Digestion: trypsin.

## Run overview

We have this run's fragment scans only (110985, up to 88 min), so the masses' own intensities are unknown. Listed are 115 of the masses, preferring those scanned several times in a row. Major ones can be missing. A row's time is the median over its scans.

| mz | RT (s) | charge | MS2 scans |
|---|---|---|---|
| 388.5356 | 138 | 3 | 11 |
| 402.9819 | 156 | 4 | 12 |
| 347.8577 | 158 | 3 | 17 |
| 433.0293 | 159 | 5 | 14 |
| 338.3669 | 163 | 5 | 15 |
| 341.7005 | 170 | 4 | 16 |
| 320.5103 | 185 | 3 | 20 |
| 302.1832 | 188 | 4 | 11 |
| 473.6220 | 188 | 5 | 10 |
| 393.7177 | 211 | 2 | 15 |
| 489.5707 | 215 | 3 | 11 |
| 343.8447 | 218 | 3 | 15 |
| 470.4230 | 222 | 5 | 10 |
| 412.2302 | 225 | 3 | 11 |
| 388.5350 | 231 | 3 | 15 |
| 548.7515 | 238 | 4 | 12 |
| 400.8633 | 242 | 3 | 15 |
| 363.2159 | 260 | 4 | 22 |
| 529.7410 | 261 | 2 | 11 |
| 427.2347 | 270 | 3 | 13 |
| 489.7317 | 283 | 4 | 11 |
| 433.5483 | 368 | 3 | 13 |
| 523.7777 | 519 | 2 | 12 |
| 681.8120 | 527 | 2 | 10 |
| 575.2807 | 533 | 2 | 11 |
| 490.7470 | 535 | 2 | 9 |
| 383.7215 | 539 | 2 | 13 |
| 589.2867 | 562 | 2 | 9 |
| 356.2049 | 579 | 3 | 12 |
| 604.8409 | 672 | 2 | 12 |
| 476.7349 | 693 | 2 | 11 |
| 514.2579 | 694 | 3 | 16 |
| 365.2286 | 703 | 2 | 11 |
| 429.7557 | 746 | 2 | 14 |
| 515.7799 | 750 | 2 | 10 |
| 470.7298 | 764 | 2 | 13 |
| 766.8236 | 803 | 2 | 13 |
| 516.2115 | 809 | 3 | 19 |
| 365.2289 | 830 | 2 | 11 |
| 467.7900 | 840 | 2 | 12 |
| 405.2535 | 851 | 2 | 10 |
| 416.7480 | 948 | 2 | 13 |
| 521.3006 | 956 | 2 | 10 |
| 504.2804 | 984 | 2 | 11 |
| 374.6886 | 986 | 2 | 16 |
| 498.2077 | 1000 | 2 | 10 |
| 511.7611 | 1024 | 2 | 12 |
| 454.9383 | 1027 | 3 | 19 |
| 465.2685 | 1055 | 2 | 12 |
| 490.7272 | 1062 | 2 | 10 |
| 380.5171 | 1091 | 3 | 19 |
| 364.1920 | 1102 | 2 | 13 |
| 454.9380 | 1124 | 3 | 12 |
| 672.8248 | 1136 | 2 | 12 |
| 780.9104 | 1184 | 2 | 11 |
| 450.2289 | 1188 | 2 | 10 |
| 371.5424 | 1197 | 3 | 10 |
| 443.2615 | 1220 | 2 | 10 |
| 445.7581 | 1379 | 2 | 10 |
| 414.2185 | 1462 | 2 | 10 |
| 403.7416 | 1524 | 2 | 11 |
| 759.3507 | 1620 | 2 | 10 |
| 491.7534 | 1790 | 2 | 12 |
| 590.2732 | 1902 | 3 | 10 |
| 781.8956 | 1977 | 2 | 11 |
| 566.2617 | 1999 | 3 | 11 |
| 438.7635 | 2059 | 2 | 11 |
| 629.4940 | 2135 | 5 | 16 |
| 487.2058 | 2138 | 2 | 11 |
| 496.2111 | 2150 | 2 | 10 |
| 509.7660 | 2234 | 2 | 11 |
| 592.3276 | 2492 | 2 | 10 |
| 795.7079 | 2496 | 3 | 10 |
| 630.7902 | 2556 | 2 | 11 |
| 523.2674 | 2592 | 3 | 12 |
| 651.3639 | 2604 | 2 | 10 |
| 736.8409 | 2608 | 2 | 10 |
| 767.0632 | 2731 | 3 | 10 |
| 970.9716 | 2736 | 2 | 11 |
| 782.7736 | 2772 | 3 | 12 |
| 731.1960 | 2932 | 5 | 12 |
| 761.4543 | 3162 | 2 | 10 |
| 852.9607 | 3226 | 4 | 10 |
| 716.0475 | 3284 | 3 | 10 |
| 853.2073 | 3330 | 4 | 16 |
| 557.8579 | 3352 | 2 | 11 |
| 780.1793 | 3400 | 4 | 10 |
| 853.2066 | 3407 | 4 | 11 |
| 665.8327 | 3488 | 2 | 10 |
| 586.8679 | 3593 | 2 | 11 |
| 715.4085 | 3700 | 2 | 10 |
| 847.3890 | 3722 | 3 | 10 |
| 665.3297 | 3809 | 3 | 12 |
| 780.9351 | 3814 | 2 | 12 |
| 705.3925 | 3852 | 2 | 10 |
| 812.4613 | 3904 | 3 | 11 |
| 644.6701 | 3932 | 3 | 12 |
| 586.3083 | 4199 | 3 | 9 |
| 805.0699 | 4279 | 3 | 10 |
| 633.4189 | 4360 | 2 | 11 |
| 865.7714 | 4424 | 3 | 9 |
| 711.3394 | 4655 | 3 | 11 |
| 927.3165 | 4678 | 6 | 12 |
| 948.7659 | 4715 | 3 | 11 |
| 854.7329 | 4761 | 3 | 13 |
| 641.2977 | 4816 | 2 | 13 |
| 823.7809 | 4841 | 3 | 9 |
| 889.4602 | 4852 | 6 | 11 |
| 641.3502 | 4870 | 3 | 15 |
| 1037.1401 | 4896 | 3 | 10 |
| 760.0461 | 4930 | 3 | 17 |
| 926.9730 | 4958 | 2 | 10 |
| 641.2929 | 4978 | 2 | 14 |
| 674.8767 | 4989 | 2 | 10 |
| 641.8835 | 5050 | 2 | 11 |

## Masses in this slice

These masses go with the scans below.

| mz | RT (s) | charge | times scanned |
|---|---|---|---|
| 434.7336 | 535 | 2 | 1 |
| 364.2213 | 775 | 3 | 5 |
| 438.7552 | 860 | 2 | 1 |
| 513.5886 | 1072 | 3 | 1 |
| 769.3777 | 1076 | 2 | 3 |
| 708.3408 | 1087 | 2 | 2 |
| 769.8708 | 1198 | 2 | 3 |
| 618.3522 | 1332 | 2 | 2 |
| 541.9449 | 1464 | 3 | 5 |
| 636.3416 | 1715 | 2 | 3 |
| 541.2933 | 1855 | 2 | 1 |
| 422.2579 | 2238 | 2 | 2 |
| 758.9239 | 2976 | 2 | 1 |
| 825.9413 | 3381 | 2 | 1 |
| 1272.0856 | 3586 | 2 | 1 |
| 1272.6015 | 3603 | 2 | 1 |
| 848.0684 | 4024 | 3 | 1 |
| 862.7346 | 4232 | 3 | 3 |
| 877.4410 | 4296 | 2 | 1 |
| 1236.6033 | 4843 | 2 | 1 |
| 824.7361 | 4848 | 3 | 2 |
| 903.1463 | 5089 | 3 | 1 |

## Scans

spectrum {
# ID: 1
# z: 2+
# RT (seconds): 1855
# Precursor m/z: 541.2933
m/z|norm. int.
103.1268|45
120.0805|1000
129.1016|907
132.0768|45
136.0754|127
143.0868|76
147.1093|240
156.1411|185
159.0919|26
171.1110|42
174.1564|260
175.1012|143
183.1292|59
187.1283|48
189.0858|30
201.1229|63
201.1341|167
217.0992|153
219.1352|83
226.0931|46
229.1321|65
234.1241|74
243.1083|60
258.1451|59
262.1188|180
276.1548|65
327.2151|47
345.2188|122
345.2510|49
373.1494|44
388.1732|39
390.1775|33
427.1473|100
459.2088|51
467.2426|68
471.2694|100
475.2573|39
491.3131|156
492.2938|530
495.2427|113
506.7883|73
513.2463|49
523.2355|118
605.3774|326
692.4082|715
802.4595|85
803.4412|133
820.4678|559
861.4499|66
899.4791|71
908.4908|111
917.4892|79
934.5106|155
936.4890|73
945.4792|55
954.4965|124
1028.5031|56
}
Peaks accounted for: y4 at 492.29; y5 +I at 605.38; y6 +S at 692.41; y7 +Q at 820.47; y8 +N at 934.51; b2 +FN at 262.12; b3 +Q at 390.18; y2-NH3 at 229.13; y3-H2O at 327.22; y7-H2O at 802.46; y7-NH3 at 803.44; y8-NH3 at 917.49; b3-NH3 at 373.15; a2 at 234.12; internal VA at 171.11; internal SI at 201.12; internal NQ at 243.11; imm F at 120.08
Hits:
1) FNQSIFVAR	very high, 99%

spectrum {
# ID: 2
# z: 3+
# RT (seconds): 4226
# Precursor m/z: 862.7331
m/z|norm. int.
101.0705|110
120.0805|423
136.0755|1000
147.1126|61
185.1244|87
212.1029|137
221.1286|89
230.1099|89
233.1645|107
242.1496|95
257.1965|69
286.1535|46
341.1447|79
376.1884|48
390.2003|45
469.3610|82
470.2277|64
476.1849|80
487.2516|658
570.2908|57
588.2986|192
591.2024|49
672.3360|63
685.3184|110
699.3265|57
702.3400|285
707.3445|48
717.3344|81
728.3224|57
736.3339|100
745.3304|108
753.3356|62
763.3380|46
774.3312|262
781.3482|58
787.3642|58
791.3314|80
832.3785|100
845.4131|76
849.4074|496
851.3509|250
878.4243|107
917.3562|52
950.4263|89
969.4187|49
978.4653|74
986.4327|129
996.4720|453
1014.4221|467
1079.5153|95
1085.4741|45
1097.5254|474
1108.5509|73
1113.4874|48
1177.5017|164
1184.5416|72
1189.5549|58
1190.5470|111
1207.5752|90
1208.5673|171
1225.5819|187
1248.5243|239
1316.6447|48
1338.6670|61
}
Peaks accounted for: y1 +K at 147.11; y3 +NE at 390.20; y4 +P at 487.25; y5 +T at 588.30; y6 +N at 702.34; y7 +F at 849.41; y8 +F at 996.47; y9 +T at 1097.53; y10 +Q at 1225.58; y11 +L at 1338.67; b3 +FLD at 376.19; b6 +M[Oxidation]GK[Formyl] at 736.33; b7 +D at 851.35; b8 +Y at 1014.42; b10 +YA at 1248.52; b12²⁺ +LQ at 745.33; y4-NH3 at 470.23; y5-H2O at 570.29; y6-NH3 at 685.32; y7-NH3 at 832.38; y8-H2O at 978.47; y9-H2O at 1079.52; y10-H2O at 1207.58; y10-NH3 at 1208.57; b6-CH4SO at 672.34; b7-CH4SO at 787.36; b8-CH4SO at 950.43; b9-CH4SO at 1113.49; a2 at 233.16; a8 at 986.43; internal PN at 212.10; internal LQ at 242.15; internal PNE at 341.14; imm Q at 101.07; imm F at 120.08; imm Y at 136.08
Hits:
1) FLDM[Oxidation]GK[Formyl]DYYALQTFFNTPNEK	moderate, 80%
2) [Formyl]-FLDM[Oxidation]GKDYYALQTFFNTPNEK	very low, 5%
3) something else	very low, 15%
Too few site-determining ions to place the modification firmly.

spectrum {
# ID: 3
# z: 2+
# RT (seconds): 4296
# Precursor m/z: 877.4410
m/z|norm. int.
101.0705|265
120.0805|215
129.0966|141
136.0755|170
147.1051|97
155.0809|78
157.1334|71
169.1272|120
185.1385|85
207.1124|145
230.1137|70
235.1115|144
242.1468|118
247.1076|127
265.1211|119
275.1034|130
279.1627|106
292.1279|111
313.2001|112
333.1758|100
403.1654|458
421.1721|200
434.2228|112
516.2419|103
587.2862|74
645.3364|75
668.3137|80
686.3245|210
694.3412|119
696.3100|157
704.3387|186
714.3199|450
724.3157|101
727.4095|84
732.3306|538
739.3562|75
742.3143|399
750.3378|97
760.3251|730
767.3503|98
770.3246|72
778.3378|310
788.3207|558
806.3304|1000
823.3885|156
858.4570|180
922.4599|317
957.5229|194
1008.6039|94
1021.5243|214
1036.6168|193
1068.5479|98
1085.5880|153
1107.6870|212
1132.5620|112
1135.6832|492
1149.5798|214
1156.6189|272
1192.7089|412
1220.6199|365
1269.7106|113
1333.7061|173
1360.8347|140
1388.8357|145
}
Peaks accounted for: y3 +GEK at 333.18; y4 +T at 434.22; y6 +M[Oxidation]L at 694.34; y7 +E at 823.39; y8 +V at 922.46; y9 +V at 1021.52; y10 +Q at 1149.58; y11 +A at 1220.62; y12 +L at 1333.71; b3 +EYQ at 421.17; y8-CH4SO at 858.46; y9-CH4SO at 957.52; y10-CH4SO at 1085.59; y10-NH3 at 1132.56; y11-CH4SO at 1156.62; y12-CH4SO at 1269.71; b2-H2O at 275.10; b3-H2O at 403.17; b4-H2O at 516.24; b5-H2O at 587.29; a2 at 265.12; imm Q at 101.07; imm Y at 136.08
Hits:
1) EYQLAQVVEM[Oxidation]LTGEK	very high, 99%

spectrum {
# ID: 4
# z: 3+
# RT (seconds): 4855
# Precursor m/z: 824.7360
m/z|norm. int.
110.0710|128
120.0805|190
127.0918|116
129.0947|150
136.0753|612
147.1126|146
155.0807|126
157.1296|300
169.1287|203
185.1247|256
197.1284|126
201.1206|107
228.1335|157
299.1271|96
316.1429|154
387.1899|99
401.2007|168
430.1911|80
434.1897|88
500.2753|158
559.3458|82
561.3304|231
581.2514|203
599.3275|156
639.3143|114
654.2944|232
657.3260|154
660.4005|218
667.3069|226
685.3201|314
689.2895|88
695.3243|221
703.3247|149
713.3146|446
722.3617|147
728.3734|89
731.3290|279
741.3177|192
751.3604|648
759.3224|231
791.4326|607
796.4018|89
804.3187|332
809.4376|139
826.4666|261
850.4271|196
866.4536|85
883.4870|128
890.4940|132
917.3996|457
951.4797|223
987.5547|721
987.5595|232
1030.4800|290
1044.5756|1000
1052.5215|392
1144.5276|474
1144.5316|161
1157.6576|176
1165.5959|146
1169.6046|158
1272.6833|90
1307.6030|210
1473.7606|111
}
Peaks accounted for: y1 +K at 147.11; y4 +DDG at 434.19; y5 +F at 581.25; y7 +GL at 751.36; y8 +V at 850.43; y9 +T at 951.48; y10 +T at 1052.52; y11 +L at 1165.60; b6 at 689.29; b7 +D at 804.32; b8 +I at 917.40; b9 +L at 1030.48; b10 +N at 1144.53; b11 +Y at 1307.60; b11²⁺ at 654.29; imm H at 110.07; imm F at 120.08; imm Y at 136.08
Hits:
1) SFTHDTDILNYLTTVGLFDDGK	very high, 99%

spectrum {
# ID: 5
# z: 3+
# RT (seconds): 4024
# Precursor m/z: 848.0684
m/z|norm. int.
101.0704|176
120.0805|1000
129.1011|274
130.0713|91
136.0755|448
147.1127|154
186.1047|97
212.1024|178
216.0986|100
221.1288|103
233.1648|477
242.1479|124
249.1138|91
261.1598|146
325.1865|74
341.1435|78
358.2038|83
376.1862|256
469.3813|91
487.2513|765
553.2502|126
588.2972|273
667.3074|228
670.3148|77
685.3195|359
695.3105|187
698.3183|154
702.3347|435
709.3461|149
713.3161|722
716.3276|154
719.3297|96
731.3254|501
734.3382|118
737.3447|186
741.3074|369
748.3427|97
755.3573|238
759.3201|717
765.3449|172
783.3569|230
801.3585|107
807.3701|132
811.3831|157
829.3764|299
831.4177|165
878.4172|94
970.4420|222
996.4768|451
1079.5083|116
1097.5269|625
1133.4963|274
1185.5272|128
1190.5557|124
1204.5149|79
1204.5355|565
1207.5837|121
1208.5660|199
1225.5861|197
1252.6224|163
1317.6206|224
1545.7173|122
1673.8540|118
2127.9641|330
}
Peaks accounted for: y1 +K at 147.11; y4 +PNE at 487.25; y5 +T at 588.30; y6 +N at 702.33; y8 +FF at 996.48; y9 +T at 1097.53; y10 +Q at 1225.59; b2 +FL at 261.16; b3 +D at 376.19; b7 at 807.37; b8 +Y at 970.44; b9 +Y at 1133.50; b10 +A at 1204.54; b11 +L at 1317.62; y1-H2O at 129.10; y6-NH3 at 685.32; y9-H2O at 1079.51; y10-H2O at 1207.58; y10-NH3 at 1208.57; b13-NH3²⁺ at 765.34; a2 at 233.16; internal PN at 212.10; internal NT at 216.10; internal LQ at 242.15; internal PNE at 341.14; imm Q at 101.07; imm F at 120.08; imm Y at 136.08
Hits:
1) FLDMGKDYYALQTFFNTPNEK	very high, 99%

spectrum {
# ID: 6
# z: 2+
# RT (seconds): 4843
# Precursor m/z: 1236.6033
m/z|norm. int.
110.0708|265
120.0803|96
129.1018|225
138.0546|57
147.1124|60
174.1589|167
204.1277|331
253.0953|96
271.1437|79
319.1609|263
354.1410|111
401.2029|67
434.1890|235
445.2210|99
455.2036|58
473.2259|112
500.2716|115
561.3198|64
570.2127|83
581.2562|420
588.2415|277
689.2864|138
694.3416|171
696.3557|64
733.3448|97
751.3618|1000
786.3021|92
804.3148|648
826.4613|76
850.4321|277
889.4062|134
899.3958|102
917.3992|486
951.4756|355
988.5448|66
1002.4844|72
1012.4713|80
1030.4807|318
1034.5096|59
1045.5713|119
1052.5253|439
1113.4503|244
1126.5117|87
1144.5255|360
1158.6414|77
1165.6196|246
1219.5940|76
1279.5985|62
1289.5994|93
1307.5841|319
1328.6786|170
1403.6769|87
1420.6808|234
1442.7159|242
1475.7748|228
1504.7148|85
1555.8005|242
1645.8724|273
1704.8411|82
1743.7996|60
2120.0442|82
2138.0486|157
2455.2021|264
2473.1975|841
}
Same neutral mass as scan 4, in a different charge state and at about the same time. The peaks in common include that scan's y1, y4, y5, y7, y8, y9, y10 and y11.
Peaks accounted for: y1 +K at 147.11; y3 +DG at 319.16; y4 +D at 434.19; y5 +F at 581.26; y6 +L at 694.34; y7 +G at 751.36; y8 +V at 850.43; y9 +T at 951.48; y10 +T at 1052.53; y11 +L at 1165.62; y12 +Y at 1328.68; y13 +N at 1442.72; y14 +L at 1555.80; b5 at 588.24; b6 +T at 689.29; b7 +D at 804.31; b8 +I at 917.40; b9 +L at 1030.48; b10 +N at 1144.53; b11 +Y at 1307.58; b12 +L at 1420.68; y1-H2O at 129.10; y7-H2O at 733.34; y10-H2O at 1034.51; b4-H2O at 455.20; b7-H2O at 786.30; b8-H2O at 899.40; b9-H2O at 1012.47; b10-H2O at 1126.51; a8 at 889.41; a9 at 1002.48; a11 at 1279.60; internal HD at 253.10; internal THD at 354.14; imm H at 110.07; imm F at 120.08
Hits:
1) SFTHDTDILNYLTTVGLFDDGK	very high, 99%

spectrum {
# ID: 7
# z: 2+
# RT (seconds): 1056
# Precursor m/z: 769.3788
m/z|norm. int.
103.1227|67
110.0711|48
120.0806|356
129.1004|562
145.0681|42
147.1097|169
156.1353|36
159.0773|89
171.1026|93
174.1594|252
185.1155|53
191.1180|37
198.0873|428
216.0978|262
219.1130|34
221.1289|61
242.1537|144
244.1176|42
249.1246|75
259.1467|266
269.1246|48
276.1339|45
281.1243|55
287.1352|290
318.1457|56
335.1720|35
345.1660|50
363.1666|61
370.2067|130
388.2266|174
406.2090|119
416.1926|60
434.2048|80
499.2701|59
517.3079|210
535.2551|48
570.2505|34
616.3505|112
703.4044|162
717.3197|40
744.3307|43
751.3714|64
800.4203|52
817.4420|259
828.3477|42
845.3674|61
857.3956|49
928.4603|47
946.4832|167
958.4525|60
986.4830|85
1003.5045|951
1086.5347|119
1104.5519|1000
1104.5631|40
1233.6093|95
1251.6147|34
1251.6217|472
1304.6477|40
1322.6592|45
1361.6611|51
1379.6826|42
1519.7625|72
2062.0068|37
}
Peaks accounted for: y6 at 703.40; y7 +N at 817.44; y8 +E at 946.48; y9 +G at 1003.50; y10 +T at 1104.55; y11 +F at 1251.62; y12 +A at 1322.66; y13 +G at 1379.68; b2 +AS at 159.08; b3 +G at 216.10; b4 +A at 287.14; b5 +F at 434.20; b6 +T at 535.26; y7-NH3 at 800.42; y9-NH3 at 986.48; y10-H2O at 1086.53; y11-H2O at 1233.61; y12-H2O at 1304.65; y13-H2O at 1361.66; b3-H2O at 198.09; b4-H2O at 269.12; b5-H2O at 416.19; a5 at 406.21; internal AF-CO at 191.12; internal AF at 219.11; internal FT-CO at 221.13; internal FT at 249.12; internal GAF at 276.13; internal SGAF at 363.17; imm F at 120.08
Hits:
1) ASGAFTGENSVEQIK	very high, 99%

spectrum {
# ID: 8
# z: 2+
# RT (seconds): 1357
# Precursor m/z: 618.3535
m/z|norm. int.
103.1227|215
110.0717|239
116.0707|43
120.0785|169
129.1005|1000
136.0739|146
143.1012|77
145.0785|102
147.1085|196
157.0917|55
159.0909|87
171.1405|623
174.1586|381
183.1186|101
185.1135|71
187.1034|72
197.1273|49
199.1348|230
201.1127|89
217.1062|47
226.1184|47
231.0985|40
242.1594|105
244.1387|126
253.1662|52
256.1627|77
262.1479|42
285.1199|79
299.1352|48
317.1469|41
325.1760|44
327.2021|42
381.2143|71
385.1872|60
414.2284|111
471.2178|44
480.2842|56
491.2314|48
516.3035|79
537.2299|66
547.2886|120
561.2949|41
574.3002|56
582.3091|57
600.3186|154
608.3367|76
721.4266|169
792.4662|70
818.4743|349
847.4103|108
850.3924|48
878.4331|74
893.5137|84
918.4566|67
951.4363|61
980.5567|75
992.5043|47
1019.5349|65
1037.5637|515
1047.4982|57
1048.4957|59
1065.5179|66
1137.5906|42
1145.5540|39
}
Peaks accounted for: y3 +AYK at 381.21; y4 +V at 480.28; y5 +Q at 608.34; y6 +L at 721.43; y7 +A at 792.47; y8 +T at 893.51; y9 +S at 980.56; y10 +G at 1037.56; b3 +VVG at 256.16; imm Y at 136.07
Hits:
1) VVGSTALQVAYK	high, 90%

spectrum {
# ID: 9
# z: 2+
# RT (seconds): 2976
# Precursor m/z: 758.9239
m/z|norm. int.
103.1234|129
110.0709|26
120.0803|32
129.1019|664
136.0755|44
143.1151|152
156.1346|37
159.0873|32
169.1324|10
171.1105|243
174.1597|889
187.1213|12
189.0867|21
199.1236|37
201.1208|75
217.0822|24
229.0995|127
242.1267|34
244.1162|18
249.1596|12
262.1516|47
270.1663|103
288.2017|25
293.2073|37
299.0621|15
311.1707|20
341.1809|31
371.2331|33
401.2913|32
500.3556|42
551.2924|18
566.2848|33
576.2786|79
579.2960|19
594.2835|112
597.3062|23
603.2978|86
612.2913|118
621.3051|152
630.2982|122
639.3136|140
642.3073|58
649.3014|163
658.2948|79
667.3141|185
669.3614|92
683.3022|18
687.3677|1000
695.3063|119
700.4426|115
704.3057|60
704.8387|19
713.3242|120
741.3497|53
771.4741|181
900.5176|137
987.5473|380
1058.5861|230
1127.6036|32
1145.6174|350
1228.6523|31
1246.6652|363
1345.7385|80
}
Peaks accounted for: y2 +LR at 288.20; y3 +L at 401.29; y4 +V at 500.36; y6 +AE at 700.44; y7 +A at 771.47; y8 +E at 900.52; y9 +S at 987.55; y10 +A at 1058.59; y11 +S at 1145.62; y12 +T at 1246.67; y13 +V at 1345.74; b2 +AV at 171.11; b4 +VT at 371.23; b13 at 1228.65; y11-H2O at 1127.60; a2 at 143.12
Hits:
1) AVVTSASEAAEVLLR with an M+1 precursor	very high, 99%

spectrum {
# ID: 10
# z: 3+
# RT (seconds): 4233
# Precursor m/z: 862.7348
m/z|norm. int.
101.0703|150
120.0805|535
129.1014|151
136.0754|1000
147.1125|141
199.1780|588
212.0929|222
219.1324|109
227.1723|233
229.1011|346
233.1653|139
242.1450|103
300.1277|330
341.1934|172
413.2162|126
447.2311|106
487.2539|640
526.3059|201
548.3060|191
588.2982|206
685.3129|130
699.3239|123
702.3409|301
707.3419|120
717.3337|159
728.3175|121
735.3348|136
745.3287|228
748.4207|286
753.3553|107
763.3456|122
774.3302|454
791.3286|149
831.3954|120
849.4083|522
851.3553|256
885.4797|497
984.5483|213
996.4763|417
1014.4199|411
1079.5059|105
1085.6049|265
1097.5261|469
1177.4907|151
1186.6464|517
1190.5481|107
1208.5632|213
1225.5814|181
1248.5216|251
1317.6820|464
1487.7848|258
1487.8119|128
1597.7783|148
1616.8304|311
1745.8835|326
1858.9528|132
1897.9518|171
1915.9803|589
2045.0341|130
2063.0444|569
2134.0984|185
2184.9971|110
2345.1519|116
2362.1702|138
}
Peaks accounted for: y1 +K at 147.11; y4 +PNE at 487.25; y5 +T at 588.30; y6 +N at 702.34; y7 +F at 849.41; y8 +F at 996.48; y9 +T at 1097.53; y10 +Q at 1225.58; b7 at 851.36; b8 +Y at 1014.42; b9 +Y at 1177.49; b10 +A at 1248.52; b12²⁺ +LQ at 745.33; y1-H2O at 129.10; y6-NH3 at 685.31; y7-H2O at 831.40; y9-H2O at 1079.51; y10-NH3 at 1208.56; imm Q at 101.07; imm F at 120.08; imm Y at 136.08
Hits:
1) [Formyl]-FLDM[Oxidation]GKDYYALQTFFNTPNEK	low, 40%
2) FLDM[Oxidation]GK[Formyl]DYYALQTFFNTPNEK	very low, 35%
3) something else	very low, 25%
Too few site-determining ions to place the modification firmly.

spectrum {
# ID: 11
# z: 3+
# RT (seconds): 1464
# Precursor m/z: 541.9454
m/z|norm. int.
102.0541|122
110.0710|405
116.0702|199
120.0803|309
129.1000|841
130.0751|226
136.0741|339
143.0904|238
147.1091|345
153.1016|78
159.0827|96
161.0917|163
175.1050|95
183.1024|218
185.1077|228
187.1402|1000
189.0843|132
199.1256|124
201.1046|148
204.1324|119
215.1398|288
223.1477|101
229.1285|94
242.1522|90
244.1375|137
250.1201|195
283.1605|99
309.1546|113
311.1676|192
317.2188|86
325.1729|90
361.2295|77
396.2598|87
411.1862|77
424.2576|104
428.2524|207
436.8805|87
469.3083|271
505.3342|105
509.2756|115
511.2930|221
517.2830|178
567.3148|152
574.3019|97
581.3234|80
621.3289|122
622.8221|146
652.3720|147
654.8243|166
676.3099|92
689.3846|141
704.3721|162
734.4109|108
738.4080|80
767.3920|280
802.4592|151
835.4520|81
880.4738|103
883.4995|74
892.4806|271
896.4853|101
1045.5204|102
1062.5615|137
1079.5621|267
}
Peaks accounted for: y5 at 567.31; y6 +H at 704.37; y12²⁺ at 654.82; b2 +TI at 215.14; y12-CH4SO²⁺ at 622.82; imm H at 110.07; imm F at 120.08; imm Y at 136.07
Hits:
1) TITPM[Oxidation]GGFVHYGSIK	high, 90%

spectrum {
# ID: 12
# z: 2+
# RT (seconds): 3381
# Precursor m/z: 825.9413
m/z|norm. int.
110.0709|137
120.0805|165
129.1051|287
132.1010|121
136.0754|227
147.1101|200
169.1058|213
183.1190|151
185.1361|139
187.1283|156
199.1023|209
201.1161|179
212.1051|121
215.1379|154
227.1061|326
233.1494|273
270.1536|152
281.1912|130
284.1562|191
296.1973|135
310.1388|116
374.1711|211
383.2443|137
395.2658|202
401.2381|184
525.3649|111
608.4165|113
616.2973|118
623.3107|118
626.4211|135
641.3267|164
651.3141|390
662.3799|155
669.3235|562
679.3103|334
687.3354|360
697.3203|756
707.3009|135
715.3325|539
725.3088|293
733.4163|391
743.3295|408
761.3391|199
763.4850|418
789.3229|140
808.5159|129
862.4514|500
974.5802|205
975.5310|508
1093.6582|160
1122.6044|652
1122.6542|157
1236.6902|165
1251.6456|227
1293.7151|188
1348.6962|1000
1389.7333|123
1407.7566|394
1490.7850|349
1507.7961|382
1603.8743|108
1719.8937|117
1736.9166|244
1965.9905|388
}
Peaks accounted for: y1 +K at 147.11; y6 at 662.38; y7 +A at 733.42; y8 +E at 862.45; y9 +L at 975.53; y10 +F at 1122.60; y11 +E at 1251.65; y12 +P at 1348.70; b3-H2O at 284.16; internal PEF at 374.17; internal PEFLE at 616.30; internal PEFLEA at 687.34; imm F at 120.08
Hits:
1) ISTPEFLEASESLVK with an M+1 precursor	very high, 99%

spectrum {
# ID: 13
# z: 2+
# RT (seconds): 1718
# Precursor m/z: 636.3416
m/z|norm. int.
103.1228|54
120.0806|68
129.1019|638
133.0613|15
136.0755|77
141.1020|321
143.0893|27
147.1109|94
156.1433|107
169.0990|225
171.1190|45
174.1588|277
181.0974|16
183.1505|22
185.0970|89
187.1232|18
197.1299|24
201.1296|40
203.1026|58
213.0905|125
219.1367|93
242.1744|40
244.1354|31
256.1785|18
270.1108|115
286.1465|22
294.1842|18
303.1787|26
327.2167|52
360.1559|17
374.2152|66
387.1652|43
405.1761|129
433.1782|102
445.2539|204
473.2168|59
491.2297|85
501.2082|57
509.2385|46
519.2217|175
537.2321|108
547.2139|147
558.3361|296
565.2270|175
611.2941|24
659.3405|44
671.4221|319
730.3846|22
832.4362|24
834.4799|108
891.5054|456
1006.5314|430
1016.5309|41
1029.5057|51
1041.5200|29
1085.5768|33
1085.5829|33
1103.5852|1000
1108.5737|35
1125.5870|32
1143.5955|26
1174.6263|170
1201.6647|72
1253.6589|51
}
Peaks accounted for: y2 +QR at 303.18; y3 +A at 374.22; y4 +A at 445.25; y5 +L at 558.34; y6 +L at 671.42; y7 +Y at 834.48; y8 +G at 891.51; y9 +D at 1006.53; y10 +P at 1103.59; y11 +A at 1174.63; b2 +PA at 169.10; y10-H2O at 1085.58; a2 at 141.10; internal PDG at 270.11; internal PDGYLL at 659.34; imm Y at 136.08
Hits:
1) PAPDGYLLAAQR	very high, 99%

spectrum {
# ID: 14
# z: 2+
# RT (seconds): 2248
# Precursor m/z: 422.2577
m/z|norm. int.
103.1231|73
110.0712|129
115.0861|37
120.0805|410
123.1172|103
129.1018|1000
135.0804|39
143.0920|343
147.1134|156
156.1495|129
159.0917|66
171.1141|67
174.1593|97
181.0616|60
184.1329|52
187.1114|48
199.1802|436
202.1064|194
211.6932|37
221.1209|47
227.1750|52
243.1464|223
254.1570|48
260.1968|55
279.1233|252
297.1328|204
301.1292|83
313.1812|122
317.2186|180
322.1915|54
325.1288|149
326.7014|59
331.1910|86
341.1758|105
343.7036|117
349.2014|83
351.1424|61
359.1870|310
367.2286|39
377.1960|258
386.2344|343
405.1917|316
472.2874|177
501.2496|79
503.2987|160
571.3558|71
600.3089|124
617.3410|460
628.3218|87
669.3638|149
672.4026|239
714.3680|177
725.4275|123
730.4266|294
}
Peaks accounted for: y1 +K at 147.11; y2 +L at 260.20; y3 +G at 317.22; y4 +W at 503.30; y5 +N at 617.34; y6 +I at 730.43; b2 +LI at 227.18; y1-H2O at 129.10; y5-NH3 at 600.31; a2 at 199.18; imm W at 159.09
Hits:
1) LINWGLK	very high, 99%

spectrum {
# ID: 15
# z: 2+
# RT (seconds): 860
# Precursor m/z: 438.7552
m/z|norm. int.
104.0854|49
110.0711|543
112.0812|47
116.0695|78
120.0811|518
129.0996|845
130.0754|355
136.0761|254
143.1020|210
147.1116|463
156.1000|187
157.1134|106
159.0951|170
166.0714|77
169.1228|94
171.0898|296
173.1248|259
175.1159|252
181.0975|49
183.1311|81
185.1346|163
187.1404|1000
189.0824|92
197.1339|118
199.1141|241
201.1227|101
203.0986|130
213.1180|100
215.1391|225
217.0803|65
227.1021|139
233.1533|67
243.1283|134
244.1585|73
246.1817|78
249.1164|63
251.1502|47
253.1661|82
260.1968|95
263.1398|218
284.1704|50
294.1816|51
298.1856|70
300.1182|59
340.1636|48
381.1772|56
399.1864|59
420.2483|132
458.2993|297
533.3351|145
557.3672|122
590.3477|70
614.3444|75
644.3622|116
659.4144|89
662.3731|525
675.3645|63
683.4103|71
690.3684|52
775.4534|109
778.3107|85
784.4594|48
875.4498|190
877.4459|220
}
Peaks accounted for: y1 +K at 147.11; y2 +V at 246.18; y4 +SS at 420.25; y5 +L at 533.34; y6 +E at 662.37; y7 +L at 775.45; b2 +TL at 215.14; y6-H2O at 644.36; a2 at 187.14
Hits:
1) TLELSSVK	very high, 99%

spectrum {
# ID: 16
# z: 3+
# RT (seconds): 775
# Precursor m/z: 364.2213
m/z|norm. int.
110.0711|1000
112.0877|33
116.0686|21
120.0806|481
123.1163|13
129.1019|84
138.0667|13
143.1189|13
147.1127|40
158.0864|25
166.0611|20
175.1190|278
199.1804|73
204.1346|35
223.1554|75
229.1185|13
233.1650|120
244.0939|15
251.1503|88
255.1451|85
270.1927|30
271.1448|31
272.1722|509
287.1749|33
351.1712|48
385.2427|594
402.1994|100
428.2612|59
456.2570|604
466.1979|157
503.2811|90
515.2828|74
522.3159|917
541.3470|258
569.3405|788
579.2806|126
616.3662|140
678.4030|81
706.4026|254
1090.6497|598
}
Peaks accounted for: y1 +R at 175.12; y2 +P at 272.17; y4 +HL at 522.32; b2 +RI at 270.19; b4 +DA at 456.26; b5 +L at 569.34; b6 +H at 706.40; y2-NH3 at 255.15; a4 at 428.26; a5 at 541.35; a6 at 678.40; p at 1090.65; internal LH-CO at 223.16; internal ID at 229.12; internal LH at 251.15; imm H at 110.07; imm R-NH3 at 112.09
Hits:
1) RIDALHLPR	very high, 99%

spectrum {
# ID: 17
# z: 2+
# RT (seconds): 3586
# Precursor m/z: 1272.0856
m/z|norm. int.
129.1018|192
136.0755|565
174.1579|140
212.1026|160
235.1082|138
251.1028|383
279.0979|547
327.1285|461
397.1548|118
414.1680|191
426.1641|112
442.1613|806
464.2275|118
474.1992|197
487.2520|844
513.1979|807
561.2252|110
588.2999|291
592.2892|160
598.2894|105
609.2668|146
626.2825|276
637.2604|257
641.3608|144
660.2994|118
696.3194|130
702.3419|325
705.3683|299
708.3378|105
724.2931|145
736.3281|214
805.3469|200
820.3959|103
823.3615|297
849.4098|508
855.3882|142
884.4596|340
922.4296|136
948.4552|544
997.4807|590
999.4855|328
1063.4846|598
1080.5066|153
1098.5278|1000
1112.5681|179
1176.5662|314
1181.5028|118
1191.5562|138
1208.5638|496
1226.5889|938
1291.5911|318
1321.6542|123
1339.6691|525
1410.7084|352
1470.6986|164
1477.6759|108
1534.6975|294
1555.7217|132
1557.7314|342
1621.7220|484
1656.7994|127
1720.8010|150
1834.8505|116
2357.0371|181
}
Peaks accounted for: none
Hits: no peptide assigned

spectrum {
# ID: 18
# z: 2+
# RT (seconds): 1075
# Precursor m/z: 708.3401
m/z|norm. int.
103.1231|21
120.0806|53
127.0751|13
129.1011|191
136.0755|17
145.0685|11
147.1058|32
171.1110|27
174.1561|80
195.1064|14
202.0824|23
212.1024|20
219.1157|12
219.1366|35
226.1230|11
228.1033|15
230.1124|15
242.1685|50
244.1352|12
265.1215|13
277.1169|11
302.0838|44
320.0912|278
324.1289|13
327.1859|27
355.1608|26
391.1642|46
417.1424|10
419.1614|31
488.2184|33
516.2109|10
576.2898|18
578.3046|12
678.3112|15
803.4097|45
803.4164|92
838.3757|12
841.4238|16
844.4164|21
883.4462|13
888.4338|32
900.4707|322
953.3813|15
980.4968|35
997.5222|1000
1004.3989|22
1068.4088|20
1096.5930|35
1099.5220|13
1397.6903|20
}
Peaks accounted for: y5 at 578.30; y7 +PQ at 803.42; y8 +P at 900.47; y9 +P at 997.52; y10 +V at 1096.59; b3 +N[Deamidated]GM[Oxidation] at 320.09; b4 +V at 419.16; b5 +P at 516.21; b8 +PPQ at 838.38; y8-NH3 at 883.45; y9-NH3 at 980.50; b3-H2O at 302.08; b4-CH4SO at 355.16; a4 at 391.16; a5 at 488.22; imm F at 120.08
Hits:
1) N[Deamidated]GM[Oxidation]VPPPQQFAGR	high, 90%

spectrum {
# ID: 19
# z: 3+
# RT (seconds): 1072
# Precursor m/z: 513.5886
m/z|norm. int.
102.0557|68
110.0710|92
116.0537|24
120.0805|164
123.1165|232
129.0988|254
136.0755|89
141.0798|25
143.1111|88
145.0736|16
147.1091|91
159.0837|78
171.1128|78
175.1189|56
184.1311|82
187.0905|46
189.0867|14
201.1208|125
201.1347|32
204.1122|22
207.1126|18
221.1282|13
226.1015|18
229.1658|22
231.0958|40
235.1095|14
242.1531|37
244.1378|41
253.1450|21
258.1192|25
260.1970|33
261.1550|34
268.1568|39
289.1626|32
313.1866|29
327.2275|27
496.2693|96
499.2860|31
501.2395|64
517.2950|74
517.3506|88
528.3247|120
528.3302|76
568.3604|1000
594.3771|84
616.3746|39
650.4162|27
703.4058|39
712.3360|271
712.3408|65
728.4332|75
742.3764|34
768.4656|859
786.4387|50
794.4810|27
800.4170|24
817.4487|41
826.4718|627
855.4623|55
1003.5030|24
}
Peaks accounted for: y2 +IK at 260.20; y4 +EQ at 517.30; y5 +V at 616.37; y6 +S at 703.41; y7 +N at 817.45; y9 +GE at 1003.50; y4-H2O at 499.29; y7-NH3 at 800.42; imm E at 102.06; imm F at 120.08
Hits:
1) ASGAFTGENSVEQIK with an M+1 precursor	high, 90%

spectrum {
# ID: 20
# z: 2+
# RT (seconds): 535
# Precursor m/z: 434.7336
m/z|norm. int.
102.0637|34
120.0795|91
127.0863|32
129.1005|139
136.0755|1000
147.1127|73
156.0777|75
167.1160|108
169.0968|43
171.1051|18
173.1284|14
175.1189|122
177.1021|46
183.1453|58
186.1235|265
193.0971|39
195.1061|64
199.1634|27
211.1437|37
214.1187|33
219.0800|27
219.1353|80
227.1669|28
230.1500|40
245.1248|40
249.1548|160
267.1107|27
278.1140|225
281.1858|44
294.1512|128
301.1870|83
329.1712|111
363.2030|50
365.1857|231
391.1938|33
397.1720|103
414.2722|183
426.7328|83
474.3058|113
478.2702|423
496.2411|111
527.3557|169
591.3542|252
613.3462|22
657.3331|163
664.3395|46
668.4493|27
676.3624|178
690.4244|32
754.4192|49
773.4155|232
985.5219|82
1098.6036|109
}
Peaks accounted for: y1 +K at 147.11; y2 +M[Oxidation] at 294.15; y3 +A at 365.19; y4 +I at 478.27; y5 +I at 591.35; y6 +Y at 754.42; b3 +GGY at 278.11; b4 +I at 391.19; y2-CH4SO at 230.15; y3-CH4SO at 301.19; y4-CH4SO at 414.27; y5-CH4SO at 527.36; y6-CH4SO at 690.42; a4 at 363.20; internal AM[Oxidation] at 219.08; imm Y at 136.08
Hits:
1) GGYIIAM[Oxidation]K	very high, 99%

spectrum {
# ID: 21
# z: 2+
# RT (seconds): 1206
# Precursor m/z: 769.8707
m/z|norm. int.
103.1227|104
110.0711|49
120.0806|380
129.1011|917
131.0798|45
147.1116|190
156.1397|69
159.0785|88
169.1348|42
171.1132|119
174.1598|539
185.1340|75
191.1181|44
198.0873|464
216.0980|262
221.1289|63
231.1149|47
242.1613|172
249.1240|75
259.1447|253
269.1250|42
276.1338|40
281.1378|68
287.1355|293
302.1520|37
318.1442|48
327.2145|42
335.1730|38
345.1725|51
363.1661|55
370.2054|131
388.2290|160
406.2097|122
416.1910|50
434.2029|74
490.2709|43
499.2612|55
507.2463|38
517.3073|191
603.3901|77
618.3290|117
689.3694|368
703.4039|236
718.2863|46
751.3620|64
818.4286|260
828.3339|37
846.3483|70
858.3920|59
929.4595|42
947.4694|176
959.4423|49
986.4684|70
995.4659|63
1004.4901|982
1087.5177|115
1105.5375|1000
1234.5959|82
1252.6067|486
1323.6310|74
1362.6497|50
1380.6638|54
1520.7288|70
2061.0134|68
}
Against scan 7, this peptide measures about 0.98 Da heavier. Shared peaks include scan 7's b2, b3, b4, b5 and y6. Shifted by that mass: scan 7's y7 to 818.43, y8 to 947.47, y9 to 1004.49, y10 to 1105.54, y11 to 1252.61.
Peaks accounted for: y1 +K at 147.11; y6 at 703.40; y7 +N[Deamidated] at 818.43; y8 +E at 947.47; y9 +G at 1004.49; y10 +T at 1105.54; y11 +F at 1252.61; y12 +A at 1323.63; y13 +G at 1380.66; b2 +AS at 159.08; b3 +G at 216.10; b4 +A at 287.14; b5 +F at 434.20; y1-H2O at 129.10; y8-H2O at 929.46; y10-H2O at 1087.52; y11-H2O at 1234.60; y13-H2O at 1362.65; b3-H2O at 198.09; b4-H2O at 269.13; b5-H2O at 416.19; a2 at 131.08; a5 at 406.21; internal FT-CO at 221.13; internal FT-H2O at 231.11; internal FT at 249.12; internal GAF at 276.13; internal SGAF at 363.17; imm F at 120.08
Hits:
1) ASGAFTGEN[Deamidated]SVEQIK	very high, 99%

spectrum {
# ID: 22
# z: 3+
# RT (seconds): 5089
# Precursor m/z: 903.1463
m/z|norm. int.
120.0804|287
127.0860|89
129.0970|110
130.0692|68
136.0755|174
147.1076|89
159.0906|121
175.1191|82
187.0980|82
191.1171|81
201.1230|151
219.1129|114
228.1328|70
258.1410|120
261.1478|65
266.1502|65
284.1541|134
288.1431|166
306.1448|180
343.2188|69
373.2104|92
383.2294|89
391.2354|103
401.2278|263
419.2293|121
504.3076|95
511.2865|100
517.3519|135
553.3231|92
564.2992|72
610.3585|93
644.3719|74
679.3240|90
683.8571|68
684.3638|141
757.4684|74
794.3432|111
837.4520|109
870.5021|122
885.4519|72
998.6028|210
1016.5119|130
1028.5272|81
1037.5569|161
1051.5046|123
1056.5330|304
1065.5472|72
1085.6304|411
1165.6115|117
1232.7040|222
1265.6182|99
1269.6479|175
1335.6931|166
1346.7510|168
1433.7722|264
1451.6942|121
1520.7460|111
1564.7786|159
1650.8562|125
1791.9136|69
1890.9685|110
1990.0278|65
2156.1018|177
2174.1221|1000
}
Peaks accounted for: y1 +R at 175.12; y7 at 837.45; y7²⁺ at 419.23; y9 +SL at 1037.56; y10 +Q at 1165.61; b6 at 684.36; b10 at 1056.53; b20²⁺ at 1065.55; imm F at 120.08
Hits:
1) RADELVSVGEPMAALQSLFDLLSSR with an M+3 precursor	moderate, 75%
2) something else	very low, 25%

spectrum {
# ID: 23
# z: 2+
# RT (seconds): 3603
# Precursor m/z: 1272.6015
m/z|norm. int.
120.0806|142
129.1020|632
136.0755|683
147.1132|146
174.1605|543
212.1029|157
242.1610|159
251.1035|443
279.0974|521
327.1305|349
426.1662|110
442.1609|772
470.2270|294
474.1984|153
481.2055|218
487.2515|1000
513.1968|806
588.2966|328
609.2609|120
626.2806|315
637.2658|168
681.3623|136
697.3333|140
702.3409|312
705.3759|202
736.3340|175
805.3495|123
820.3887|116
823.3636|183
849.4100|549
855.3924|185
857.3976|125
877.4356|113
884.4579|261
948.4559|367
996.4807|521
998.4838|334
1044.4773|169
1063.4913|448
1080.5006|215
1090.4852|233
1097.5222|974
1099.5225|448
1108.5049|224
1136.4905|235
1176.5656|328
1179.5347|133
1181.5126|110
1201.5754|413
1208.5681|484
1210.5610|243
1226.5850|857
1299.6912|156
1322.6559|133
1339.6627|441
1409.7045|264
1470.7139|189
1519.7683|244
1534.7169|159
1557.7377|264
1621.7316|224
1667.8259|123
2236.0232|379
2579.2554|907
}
Peaks accounted for: y1 +K at 147.11; y4 +PNE at 487.25; y5 +T at 588.30; y6 +N at 702.34; y7 +F at 849.41; y8 +F at 996.48; y9 +T at 1097.52; y12 +ALQ at 1409.70; y1-H2O at 129.10; y4-NH3 at 470.23; y9-NH3 at 1080.50; y10-NH3 at 1208.57; internal DYY at 442.16; internal DYYA at 513.20; imm F at 120.08; imm Y at 136.08
Hits:
1) FLDMGKDYYALQTFFNTPNEK with an M+2 precursor	moderate, 80%
2) FLDMGKDYYALQ[Deamidated]TFFNTPNEK with an M+1 precursor	very low, 5%
Either deamidation, or the instrument picked a heavier isotope.

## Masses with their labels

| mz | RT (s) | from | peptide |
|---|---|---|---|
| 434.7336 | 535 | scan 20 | GGYIIAM[Oxidation]K |
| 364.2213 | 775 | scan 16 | RIDALHLPR |
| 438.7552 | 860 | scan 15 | TLELSSVK |
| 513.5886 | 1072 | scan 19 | ASGAFTGENSVEQIK with an M+1 precursor |
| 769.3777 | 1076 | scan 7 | ASGAFTGENSVEQIK |
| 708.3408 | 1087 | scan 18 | N[Deamidated]GM[Oxidation]VPPPQQFAGR |
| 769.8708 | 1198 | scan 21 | ASGAFTGEN[Deamidated]SVEQIK |
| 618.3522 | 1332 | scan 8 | VVGSTALQVAYK |
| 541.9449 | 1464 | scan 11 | TITPM[Oxidation]GGFVHYGSIK |
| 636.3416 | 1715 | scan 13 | PAPDGYLLAAQR |
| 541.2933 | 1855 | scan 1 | FNQSIFVAR |
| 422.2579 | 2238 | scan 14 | LINWGLK |
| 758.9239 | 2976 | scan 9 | AVVTSASEAAEVLLR with an M+1 precursor |
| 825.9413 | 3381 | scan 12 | ISTPEFLEASESLVK with an M+1 precursor |
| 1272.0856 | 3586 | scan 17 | no label |
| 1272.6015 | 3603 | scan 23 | FLDMGKDYYALQTFFNTPNEK with an M+2 precursor (uncertain) |
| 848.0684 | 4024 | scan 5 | FLDMGKDYYALQTFFNTPNEK |
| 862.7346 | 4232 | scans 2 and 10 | FLDM[Oxidation]GK[Formyl]DYYALQTFFNTPNEK (site uncertain) |
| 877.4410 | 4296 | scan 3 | EYQLAQVVEM[Oxidation]LTGEK |
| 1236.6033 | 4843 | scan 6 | SFTHDTDILNYLTTVGLFDDGK |
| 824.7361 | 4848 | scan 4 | SFTHDTDILNYLTTVGLFDDGK |
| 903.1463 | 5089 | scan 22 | RADELVSVGEPMAALQSLFDLLSSR with an M+3 precursor (uncertain) |